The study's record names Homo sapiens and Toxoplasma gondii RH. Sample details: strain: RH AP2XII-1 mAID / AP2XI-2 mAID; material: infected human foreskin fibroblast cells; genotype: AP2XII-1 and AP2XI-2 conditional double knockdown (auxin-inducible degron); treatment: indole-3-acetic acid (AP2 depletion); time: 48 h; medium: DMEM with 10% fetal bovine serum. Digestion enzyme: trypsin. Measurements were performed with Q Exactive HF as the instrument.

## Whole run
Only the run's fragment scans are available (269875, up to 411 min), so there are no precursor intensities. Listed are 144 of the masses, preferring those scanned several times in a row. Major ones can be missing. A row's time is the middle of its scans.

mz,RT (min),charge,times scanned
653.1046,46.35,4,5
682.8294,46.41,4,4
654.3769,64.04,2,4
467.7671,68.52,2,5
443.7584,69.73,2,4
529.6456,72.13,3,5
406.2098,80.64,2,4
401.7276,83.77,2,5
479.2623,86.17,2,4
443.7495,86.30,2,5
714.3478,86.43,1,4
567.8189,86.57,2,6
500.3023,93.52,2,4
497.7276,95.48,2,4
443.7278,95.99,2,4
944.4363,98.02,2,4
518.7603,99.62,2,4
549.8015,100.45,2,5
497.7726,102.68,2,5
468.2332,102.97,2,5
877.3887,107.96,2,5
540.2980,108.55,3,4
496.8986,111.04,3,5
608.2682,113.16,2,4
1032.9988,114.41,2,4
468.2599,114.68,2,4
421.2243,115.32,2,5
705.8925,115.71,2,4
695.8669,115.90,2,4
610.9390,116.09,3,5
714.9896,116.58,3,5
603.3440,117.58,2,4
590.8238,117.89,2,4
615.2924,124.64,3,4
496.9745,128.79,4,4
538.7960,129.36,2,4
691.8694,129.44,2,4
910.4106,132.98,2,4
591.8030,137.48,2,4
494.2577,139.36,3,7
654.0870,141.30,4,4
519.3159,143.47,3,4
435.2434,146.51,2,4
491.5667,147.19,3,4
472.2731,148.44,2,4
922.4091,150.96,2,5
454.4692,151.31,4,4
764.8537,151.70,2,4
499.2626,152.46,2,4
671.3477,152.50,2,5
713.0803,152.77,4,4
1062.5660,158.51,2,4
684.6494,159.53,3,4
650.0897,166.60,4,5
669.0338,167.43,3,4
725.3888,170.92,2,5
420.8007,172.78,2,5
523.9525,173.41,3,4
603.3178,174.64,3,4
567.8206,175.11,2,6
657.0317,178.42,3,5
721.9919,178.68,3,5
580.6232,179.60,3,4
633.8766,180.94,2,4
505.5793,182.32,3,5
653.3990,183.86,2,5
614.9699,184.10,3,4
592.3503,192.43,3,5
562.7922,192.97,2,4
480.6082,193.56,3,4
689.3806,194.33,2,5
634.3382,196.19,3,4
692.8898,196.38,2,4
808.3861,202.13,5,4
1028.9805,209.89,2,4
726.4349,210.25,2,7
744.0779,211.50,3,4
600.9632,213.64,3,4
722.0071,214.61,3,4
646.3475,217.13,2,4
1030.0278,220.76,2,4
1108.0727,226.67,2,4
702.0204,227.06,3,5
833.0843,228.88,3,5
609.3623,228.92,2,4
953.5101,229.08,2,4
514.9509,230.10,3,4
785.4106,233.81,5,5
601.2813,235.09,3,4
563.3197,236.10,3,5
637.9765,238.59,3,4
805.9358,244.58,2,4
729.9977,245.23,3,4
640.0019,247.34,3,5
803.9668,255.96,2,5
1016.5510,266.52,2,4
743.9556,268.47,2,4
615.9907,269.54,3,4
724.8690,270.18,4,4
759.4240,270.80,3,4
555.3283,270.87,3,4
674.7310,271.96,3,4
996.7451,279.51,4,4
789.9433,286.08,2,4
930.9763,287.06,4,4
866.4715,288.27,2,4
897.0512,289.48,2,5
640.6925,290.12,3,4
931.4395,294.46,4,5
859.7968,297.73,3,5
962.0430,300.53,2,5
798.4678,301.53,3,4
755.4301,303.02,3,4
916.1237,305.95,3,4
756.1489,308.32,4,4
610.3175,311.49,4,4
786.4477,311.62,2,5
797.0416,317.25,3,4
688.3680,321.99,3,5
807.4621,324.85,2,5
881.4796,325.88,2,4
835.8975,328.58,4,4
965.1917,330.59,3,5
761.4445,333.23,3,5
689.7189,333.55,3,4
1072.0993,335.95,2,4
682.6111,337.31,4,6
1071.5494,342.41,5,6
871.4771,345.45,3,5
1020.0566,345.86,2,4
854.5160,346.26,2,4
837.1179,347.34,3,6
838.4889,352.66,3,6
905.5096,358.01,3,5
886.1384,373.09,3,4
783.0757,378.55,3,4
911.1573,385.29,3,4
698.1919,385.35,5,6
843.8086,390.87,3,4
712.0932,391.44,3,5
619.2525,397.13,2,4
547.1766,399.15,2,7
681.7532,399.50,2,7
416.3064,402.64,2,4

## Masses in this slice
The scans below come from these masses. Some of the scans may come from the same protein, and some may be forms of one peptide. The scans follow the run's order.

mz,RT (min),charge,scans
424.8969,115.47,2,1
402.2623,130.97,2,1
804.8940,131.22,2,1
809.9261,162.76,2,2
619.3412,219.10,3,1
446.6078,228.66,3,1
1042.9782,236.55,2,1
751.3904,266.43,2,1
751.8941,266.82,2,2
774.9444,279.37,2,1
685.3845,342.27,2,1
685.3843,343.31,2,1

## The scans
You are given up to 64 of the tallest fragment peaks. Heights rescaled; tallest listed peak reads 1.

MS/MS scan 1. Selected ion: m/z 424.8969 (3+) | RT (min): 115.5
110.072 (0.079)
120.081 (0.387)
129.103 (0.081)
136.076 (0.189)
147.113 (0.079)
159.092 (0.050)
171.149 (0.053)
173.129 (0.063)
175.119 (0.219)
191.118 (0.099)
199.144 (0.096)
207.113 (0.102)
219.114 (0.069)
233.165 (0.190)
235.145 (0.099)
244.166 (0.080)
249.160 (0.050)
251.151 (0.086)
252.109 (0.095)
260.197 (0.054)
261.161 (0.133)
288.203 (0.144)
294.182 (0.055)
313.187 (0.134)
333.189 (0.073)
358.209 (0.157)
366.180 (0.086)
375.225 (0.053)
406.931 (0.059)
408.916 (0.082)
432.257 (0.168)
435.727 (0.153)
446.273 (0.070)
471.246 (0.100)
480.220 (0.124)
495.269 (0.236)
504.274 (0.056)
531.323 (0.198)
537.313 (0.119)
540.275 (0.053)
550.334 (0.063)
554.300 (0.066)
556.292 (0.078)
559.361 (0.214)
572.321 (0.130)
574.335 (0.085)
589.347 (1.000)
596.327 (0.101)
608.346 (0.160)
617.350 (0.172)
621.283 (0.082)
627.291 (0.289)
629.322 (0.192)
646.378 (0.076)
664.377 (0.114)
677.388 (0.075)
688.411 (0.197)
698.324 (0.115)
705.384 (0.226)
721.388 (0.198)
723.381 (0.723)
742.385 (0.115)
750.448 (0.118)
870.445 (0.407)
Proposed peptide: LFAAFDLHNPK
Estimated confidence: 0.99
Protein: Nucleolar protein 9 (TGRH88_011490, A0A7J6KCE6, Toxoplasma gondii)
Peak annotations: 147.113 is y1 +K, 244.166 is y2 +P, 358.209 is y3 +N, 495.269 is y4 +H, 608.346 is y5 +L, 723.381 is y6 +D, 870.445 is y7 +F, 435.727 is y7(2+), 471.246 is y8(2+) +A, 261.161 is b2 +LF, 129.103 is y1-18, 233.165 is a2, 366.180 is DLH internal, 480.220 is DLHN internal, 110.072 is imm. H, 120.081 is imm. F

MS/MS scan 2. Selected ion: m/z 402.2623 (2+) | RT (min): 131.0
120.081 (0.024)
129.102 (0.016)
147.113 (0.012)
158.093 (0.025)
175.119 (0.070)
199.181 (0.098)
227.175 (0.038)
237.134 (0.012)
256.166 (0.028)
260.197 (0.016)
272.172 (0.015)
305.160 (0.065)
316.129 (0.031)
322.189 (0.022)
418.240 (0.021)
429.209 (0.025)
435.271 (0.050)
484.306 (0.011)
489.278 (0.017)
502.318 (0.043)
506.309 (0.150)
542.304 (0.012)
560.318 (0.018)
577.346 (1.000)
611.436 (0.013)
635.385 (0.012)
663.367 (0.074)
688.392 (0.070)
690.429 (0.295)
Proposed peptide: LLAAIFR
Estimated confidence: 0.99
Protein: Nucleolar protein 9 (TGRH88_011490, A0A7J6KCE6, Toxoplasma gondii)
Peak annotations: 175.119 is y1 +R, 322.189 is y2 +F, 435.271 is y3 +I, 506.309 is y4 +A, 577.346 is y5 +A, 690.429 is y6 +L, 227.175 is b2 +LL, 158.093 is y1-17, 305.160 is y2-17, 418.240 is y3-17, 489.278 is y4-17, 560.318 is y5-17, 199.181 is a2, 256.166 is LAA internal, 120.081 is imm. F

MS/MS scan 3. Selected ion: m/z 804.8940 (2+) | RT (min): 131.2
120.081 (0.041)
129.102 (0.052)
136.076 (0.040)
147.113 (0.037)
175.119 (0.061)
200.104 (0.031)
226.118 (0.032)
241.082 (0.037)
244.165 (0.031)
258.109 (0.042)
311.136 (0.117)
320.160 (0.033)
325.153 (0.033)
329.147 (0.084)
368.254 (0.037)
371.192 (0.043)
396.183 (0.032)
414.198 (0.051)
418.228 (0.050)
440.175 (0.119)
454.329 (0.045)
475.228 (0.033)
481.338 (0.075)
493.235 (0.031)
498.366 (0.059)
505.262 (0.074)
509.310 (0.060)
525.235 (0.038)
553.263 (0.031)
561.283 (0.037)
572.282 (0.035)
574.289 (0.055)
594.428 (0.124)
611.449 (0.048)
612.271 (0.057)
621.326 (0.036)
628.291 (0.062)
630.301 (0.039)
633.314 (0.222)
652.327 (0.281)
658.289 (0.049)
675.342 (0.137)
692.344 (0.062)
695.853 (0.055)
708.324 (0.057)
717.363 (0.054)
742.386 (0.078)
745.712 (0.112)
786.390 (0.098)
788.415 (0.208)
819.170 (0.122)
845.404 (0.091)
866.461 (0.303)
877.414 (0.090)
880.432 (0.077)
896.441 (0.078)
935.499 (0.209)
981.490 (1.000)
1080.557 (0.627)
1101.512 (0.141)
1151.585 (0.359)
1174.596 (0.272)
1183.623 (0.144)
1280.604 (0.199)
Proposed peptide: EAQEAVDTIFSEAAK
Estimated confidence: 0.99
Protein: Nucleolar protein 9 (TGRH88_011490, A0A7J6KCE6, Toxoplasma gondii)
Peak annotations: 147.113 is y1 +K, 418.228 is y4 +EAA, 505.262 is y5 +S, 652.327 is y6 +F, 866.461 is y8 +TI, 981.490 is y9 +D, 1080.557 is y10 +V, 1151.585 is y11 +A, 329.147 is b3 +EAQ, 628.291 is b6 +EAV, 129.102 is y1-18, 695.853 is y13-18(2+), 311.136 is b3-18, 440.175 is b4-18, 200.104 is AQ internal, 258.109 is QE internal, 120.081 is imm. F

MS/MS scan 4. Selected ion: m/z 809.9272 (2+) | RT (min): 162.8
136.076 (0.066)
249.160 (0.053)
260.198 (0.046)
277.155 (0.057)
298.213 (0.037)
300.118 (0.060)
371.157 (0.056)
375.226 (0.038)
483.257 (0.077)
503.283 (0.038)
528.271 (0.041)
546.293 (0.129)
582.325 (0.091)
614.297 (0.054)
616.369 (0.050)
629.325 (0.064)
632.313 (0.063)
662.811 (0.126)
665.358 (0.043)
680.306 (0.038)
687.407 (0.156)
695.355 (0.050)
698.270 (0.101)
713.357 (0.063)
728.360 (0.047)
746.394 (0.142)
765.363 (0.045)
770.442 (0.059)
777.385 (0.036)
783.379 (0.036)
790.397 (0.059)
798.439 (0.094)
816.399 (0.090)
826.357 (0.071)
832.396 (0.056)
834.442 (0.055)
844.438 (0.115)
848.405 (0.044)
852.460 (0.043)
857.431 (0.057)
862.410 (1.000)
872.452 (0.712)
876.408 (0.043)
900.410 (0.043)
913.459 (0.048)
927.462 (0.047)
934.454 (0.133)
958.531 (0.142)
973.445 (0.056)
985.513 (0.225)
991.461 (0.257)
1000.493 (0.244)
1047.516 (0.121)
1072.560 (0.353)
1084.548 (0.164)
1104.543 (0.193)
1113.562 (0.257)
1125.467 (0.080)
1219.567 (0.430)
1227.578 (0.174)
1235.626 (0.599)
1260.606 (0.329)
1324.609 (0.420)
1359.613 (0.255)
Proposed peptide: AAAGIYSLPSVDELGR
Estimated confidence: 0.90
Protein: Nucleolar protein 9 (TGRH88_011490, A0A7J6KCE6, Toxoplasma gondii)
Peak annotations: 872.452 is y8, 985.513 is y9 +L, 1072.560 is y10 +S, 1235.626 is y11 +Y, 528.271 is y10-17(2+), 136.076 is imm. Y

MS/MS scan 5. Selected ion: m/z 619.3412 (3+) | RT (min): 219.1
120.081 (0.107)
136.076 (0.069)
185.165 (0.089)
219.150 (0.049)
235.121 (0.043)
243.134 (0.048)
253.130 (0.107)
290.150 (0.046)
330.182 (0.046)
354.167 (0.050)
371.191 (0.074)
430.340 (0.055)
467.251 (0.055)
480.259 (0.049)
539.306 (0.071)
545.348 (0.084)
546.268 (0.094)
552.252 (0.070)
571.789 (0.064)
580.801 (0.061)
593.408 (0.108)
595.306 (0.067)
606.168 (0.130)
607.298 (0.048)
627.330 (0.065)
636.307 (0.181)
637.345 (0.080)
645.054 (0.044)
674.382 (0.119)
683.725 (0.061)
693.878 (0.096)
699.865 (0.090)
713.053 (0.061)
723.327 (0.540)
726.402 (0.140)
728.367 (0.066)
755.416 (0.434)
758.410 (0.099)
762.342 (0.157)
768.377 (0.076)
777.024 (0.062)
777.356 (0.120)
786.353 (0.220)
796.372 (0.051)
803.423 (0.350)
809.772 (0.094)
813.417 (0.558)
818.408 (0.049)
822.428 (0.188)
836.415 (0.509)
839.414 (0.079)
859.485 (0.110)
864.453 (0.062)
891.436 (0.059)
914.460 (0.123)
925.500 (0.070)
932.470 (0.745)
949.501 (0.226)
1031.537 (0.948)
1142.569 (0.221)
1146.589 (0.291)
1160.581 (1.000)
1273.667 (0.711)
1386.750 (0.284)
Proposed peptide: IVQELLEVEEELREK
Estimated confidence: 0.99
Protein: Nucleolar protein 9 (TGRH88_011490, A0A7J6KCE6, Toxoplasma gondii)
Peak annotations: 545.348 is y4, 674.382 is y5 +E, 803.423 is y6 +E, 932.470 is y7 +E, 1031.537 is y8 +V, 1160.581 is y9 +E, 580.801 is y9(2+), 1273.667 is y10 +L, 1386.750 is y11 +L, 693.878 is y11(2+), 822.428 is y13(2+) +QE, 914.460 is y7-18, 1142.569 is y9-18, 571.789 is y9-18(2+), 813.417 is y13-18(2+), 185.165 is a2, 243.134 is EL internal, 371.191 is QEL internal

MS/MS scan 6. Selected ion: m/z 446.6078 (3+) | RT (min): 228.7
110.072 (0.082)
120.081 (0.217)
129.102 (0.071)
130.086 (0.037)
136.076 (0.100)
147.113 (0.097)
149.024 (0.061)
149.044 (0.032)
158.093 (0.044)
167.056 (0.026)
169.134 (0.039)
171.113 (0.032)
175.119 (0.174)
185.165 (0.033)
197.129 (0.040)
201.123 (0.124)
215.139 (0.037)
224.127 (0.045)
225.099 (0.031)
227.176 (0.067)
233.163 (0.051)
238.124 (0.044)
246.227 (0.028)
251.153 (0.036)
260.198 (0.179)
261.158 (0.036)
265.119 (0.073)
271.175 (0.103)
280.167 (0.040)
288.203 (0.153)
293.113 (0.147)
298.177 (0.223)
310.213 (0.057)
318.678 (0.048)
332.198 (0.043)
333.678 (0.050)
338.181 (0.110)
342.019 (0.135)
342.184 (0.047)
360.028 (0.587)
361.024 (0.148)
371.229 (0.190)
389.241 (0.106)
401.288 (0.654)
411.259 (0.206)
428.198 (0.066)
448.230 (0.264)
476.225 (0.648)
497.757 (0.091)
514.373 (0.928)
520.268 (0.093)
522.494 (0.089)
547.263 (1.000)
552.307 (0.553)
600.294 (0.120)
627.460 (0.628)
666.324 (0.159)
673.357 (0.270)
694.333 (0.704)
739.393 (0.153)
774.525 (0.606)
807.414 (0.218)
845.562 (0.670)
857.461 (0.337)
Proposed peptide: QNIHAFLLLLR
Estimated confidence: 0.99
Protein: Nucleolar protein 9 (TGRH88_011490, A0A7J6KCE6, Toxoplasma gondii)
Peak annotations: 175.119 is y1 +R, 288.203 is y2 +L, 401.288 is y3 +L, 514.373 is y4 +L, 627.460 is y5 +L, 774.525 is y6 +F, 845.562 is y7 +A, 158.093 is y1-17, 271.175 is y2-17, 225.099 is b2-18, 338.181 is b3-18, 476.225 is b4-17, 238.124 is b4-18(2+), 547.263 is b5-17, 694.333 is b6-17, 807.414 is b7-17, 227.176 is LL internal, 251.153 is IH internal, 261.158 is FL internal, 332.198 is AFL internal, 110.072 is imm. H, 120.081 is imm. F
Another precursor seems to contribute: TPVLFDIYEIK (3+, m/z 446.58): 147.113 is y1, 260.198 is y2, 298.177 is b3, 389.241 is y3, 411.259 is b4, 552.307 is y4, 673.357 is b6

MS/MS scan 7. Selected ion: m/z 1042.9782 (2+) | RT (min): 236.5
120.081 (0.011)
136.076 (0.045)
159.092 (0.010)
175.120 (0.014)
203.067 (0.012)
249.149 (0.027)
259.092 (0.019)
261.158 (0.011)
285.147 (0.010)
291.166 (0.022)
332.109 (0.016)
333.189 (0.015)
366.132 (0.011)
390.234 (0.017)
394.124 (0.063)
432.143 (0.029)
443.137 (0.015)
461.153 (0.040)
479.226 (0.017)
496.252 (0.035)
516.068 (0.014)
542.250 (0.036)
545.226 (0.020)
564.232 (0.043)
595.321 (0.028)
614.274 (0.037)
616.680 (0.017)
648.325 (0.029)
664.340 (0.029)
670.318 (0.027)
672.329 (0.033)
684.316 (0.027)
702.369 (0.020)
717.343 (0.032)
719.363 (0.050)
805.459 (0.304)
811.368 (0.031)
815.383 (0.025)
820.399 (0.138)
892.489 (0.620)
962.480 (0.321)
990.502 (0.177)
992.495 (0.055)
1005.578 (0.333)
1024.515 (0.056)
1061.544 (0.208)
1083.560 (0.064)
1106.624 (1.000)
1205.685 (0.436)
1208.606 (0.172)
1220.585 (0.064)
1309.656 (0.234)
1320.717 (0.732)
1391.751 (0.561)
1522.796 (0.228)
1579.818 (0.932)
Proposed peptide: SDEEWQTFVAATAEEVGSK selected as M+1
Estimated confidence: 0.98
Protein: Nucleolar protein 9 (TGRH88_011490, A0A7J6KCE6, Toxoplasma gondii)
Peak annotations: 291.166 is y3 +GSK, 390.234 is y4 +V, 648.325 is y6 +EE, 719.363 is y7 +A, 820.399 is y8 +T, 962.480 is y10 +AA, 1061.544 is y11 +V, 1208.606 is y12 +F, 1309.656 is y13 +T, 203.067 is b2 +SD, 332.109 is b3 +E, 461.153 is b4 +E, 443.137 is b4-18, 120.081 is imm. F, 159.092 is imm. W

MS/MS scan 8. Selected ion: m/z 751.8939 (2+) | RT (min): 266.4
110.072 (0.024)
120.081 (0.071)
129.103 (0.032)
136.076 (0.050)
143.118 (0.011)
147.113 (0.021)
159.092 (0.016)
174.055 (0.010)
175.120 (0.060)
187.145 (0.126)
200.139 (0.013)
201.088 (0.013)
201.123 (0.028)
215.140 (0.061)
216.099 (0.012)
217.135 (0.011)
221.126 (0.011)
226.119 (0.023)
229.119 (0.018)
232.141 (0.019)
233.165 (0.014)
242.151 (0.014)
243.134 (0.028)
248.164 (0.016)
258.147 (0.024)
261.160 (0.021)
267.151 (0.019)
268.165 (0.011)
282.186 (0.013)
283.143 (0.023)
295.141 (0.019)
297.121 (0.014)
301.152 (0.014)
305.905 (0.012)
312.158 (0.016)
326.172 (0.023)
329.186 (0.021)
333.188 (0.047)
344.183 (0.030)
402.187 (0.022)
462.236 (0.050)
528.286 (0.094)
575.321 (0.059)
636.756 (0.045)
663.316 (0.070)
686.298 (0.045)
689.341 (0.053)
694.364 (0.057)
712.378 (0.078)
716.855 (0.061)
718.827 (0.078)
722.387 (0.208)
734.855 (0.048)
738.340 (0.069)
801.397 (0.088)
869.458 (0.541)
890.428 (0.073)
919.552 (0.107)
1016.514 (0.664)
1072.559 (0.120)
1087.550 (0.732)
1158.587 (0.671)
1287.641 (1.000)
Proposed peptide: TLEAAFFFIEGTR selected as M+1
Estimated confidence: 0.99
Protein: Nucleolar protein 9 (TGRH88_011490, A0A7J6KCE6, Toxoplasma gondii)
Peak annotations: 175.120 is y1 +R, 333.188 is y3 +GT, 462.236 is y4 +E, 575.321 is y5 +I, 722.387 is y6 +F, 869.458 is y7 +F, 1016.514 is y8 +F, 1087.550 is y9 +A, 1158.587 is y10 +A, 1287.641 is y11 +E, 215.140 is b2 +TL, 344.183 is b3 +E, 326.172 is b3-18, 187.145 is a2, 201.088 is EA internal, 233.165 is FI-28 internal, 243.134 is LE internal, 261.160 is FI internal, 120.081 is imm. F

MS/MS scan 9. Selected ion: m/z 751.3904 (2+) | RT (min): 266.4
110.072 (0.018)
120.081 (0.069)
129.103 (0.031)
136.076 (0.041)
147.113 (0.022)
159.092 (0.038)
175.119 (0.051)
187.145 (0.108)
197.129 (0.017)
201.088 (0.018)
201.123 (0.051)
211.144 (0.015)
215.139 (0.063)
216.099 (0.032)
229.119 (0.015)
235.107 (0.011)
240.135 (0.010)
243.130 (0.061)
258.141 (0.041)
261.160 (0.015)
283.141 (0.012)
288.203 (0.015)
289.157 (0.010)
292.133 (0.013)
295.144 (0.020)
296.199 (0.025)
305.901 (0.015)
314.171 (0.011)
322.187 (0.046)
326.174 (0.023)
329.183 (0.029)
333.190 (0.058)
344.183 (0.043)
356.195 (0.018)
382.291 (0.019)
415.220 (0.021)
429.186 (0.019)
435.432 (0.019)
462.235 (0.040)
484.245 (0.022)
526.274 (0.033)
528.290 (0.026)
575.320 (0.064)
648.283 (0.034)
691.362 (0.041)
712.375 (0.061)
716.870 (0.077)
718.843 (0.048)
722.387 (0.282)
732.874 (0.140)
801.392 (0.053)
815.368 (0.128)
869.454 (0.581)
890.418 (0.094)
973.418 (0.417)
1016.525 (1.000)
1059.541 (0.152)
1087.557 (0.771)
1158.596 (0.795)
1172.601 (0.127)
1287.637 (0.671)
Proposed peptide: TLEAAFFFIEGTR
Estimated confidence: 0.99
Protein: Nucleolar protein 9 (TGRH88_011490, A0A7J6KCE6, Toxoplasma gondii)
Peak annotations: 175.119 is y1 +R, 333.190 is y3 +GT, 462.235 is y4 +E, 575.320 is y5 +I, 722.387 is y6 +F, 869.454 is y7 +F, 1016.525 is y8 +F, 1087.557 is y9 +A, 1158.596 is y10 +A, 1287.637 is y11 +E, 215.139 is b2 +TL, 344.183 is b3 +E, 415.220 is b4 +A, 197.129 is b2-18, 326.174 is b3-18, 187.145 is a2, 201.088 is EA internal, 261.160 is FI internal, 295.144 is FF internal, 314.171 is LEA internal, 120.081 is imm. F

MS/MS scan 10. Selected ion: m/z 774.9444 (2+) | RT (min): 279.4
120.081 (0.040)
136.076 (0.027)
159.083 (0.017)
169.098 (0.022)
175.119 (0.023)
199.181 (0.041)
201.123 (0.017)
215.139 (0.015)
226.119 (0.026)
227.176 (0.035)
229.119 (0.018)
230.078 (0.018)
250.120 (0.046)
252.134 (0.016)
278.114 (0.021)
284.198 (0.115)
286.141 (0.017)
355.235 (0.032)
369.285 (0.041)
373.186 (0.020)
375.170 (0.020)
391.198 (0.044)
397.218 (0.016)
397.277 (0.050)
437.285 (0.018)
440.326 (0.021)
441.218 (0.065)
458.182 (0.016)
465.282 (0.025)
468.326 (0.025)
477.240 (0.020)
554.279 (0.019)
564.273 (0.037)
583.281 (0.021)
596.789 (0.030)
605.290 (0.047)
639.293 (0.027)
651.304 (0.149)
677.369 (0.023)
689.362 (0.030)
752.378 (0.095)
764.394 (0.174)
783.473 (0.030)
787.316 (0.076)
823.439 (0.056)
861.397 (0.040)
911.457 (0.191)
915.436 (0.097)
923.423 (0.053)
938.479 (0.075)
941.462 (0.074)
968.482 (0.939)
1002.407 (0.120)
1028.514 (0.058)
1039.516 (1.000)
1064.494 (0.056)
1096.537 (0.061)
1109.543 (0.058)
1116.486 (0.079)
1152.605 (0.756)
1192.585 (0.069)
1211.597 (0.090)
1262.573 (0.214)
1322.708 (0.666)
Proposed peptide: IIGLLAGFLSSSGASR
Estimated confidence: 0.99
Protein: Nucleolar protein 9 (TGRH88_011490, A0A7J6KCE6, Toxoplasma gondii)
Peak annotations: 175.119 is y1 +R, 477.240 is y5, 564.273 is y6 +S, 651.304 is y7 +S, 764.394 is y8 +L, 911.457 is y9 +F, 968.482 is y10 +G, 1039.516 is y11 +A, 1152.605 is y12 +L, 1322.708 is y14 +GL, 227.176 is b2 +II, 284.198 is b3 +G, 397.277 is b4 +L, 373.186 is y4-17, 199.181 is a2, 369.285 is a4, 201.123 is LS internal, 355.235 is GLLA internal, 120.081 is imm. F

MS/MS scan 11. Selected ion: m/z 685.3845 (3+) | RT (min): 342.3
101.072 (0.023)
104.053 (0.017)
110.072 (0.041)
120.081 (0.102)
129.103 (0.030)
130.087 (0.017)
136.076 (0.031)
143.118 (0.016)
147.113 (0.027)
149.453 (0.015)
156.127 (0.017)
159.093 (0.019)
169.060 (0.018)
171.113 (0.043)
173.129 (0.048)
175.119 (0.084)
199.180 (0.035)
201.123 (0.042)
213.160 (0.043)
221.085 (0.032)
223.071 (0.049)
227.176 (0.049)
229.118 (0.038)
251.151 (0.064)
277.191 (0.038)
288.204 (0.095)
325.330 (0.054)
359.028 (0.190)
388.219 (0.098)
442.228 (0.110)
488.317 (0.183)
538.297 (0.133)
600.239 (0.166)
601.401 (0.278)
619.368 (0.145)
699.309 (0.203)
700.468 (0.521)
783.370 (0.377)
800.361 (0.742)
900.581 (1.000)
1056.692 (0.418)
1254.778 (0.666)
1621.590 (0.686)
Proposed peptide: HLSDM[Oxidation]VTPTGVSIVLSLLR
Estimated confidence: 0.99
Protein: Nucleolar protein 9 (TGRH88_011490, A0A7J6KCE6, Toxoplasma gondii)
Peak annotations: 175.119 is y1 +R, 288.204 is y2 +L, 488.317 is y4 +SL, 601.401 is y5 +L, 700.468 is y6 +V, 900.581 is y8 +SI, 1056.692 is y10 +GV, 1254.778 is y12 +PT, 251.151 is b2 +HL, 600.239 is b5 +SDM[Oxidation], 699.309 is b6 +V, 800.361 is b7 +T, 619.368 is y12-17(2+), 173.129 is LS-28 internal, 199.180 is LL-28 internal, 201.123 is LS internal, 213.160 is IV internal, 227.176 is LL internal, 442.228 is PTGVS internal, 104.053 is imm. M, 110.072 is imm. H

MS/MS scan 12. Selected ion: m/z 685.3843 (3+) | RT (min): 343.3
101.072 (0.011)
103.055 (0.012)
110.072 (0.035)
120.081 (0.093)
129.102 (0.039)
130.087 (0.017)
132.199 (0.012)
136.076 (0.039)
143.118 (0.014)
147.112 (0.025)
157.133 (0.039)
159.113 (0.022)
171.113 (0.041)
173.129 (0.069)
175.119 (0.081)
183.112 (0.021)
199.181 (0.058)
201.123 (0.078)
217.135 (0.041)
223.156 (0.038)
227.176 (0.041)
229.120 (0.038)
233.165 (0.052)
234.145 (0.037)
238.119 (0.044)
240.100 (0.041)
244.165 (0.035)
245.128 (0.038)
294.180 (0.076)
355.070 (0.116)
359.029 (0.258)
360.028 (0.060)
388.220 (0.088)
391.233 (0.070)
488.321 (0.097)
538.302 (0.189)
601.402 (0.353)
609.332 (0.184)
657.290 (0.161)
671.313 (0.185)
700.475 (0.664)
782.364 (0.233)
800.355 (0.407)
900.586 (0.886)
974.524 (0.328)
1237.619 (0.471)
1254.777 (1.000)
Same precursor as scan 11. Shared peaks include that scan's b7, y1, y4, y5, y6, y8 and y12.
Proposed peptide: HLSDM[Oxidation]VTPTGVSIVLSLLR
Estimated confidence: 0.90
Protein: Nucleolar protein 9 (TGRH88_011490, A0A7J6KCE6, Toxoplasma gondii)
Peak annotations: 175.119 is y1 +R, 488.321 is y4 +SLL, 601.402 is y5 +L, 700.475 is y6 +V, 900.586 is y8 +SI, 1254.777 is y12, 800.355 is b7, 782.364 is b7-18, 223.156 is a2, 173.129 is LS-28 internal, 183.112 is LS-18 internal, 199.181 is LL-28 internal, 201.123 is LS internal, 227.176 is LL internal, 110.072 is imm. H

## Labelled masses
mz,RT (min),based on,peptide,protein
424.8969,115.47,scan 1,LFAAFDLHNPK,Nucleolar protein 9 (A0A7J6KCE6)
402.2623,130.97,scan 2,LLAAIFR,Nucleolar protein 9 (A0A7J6KCE6)
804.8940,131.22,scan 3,EAQEAVDTIFSEAAK,Nucleolar protein 9 (A0A7J6KCE6)
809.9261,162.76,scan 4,AAAGIYSLPSVDELGR,Nucleolar protein 9 (A0A7J6KCE6)
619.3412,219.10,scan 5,IVQELLEVEEELREK,Nucleolar protein 9 (A0A7J6KCE6)
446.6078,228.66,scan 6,QNIHAFLLLLR,Nucleolar protein 9 (A0A7J6KCE6)
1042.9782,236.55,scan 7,SDEEWQTFVAATAEEVGSK selected as M+1,Nucleolar protein 9 (A0A7J6KCE6)
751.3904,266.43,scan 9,TLEAAFFFIEGTR,Nucleolar protein 9 (A0A7J6KCE6)
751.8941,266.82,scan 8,TLEAAFFFIEGTR selected as M+1,Nucleolar protein 9 (A0A7J6KCE6)
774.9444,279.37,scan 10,IIGLLAGFLSSSGASR,Nucleolar protein 9 (A0A7J6KCE6)
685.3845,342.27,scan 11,HLSDM[Oxidation]VTPTGVSIVLSLLR,Nucleolar protein 9 (A0A7J6KCE6)
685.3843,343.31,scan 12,HLSDM[Oxidation]VTPTGVSIVLSLLR,Nucleolar protein 9 (A0A7J6KCE6)

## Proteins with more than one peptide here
- Scans 1, 2, 3, 4, 5, 6, 7, 8, 9, 10, 11 and 12: 10 peptides of Nucleolar protein 9 (TGRH88_011490, A0A7J6KCE6, Toxoplasma gondii). These scans cover residues 132-150, 167-182, 188-198, 283-298, 394-400, 522-532, 576-594, 725-739, 855-869 and 919-931 of its 960 residues.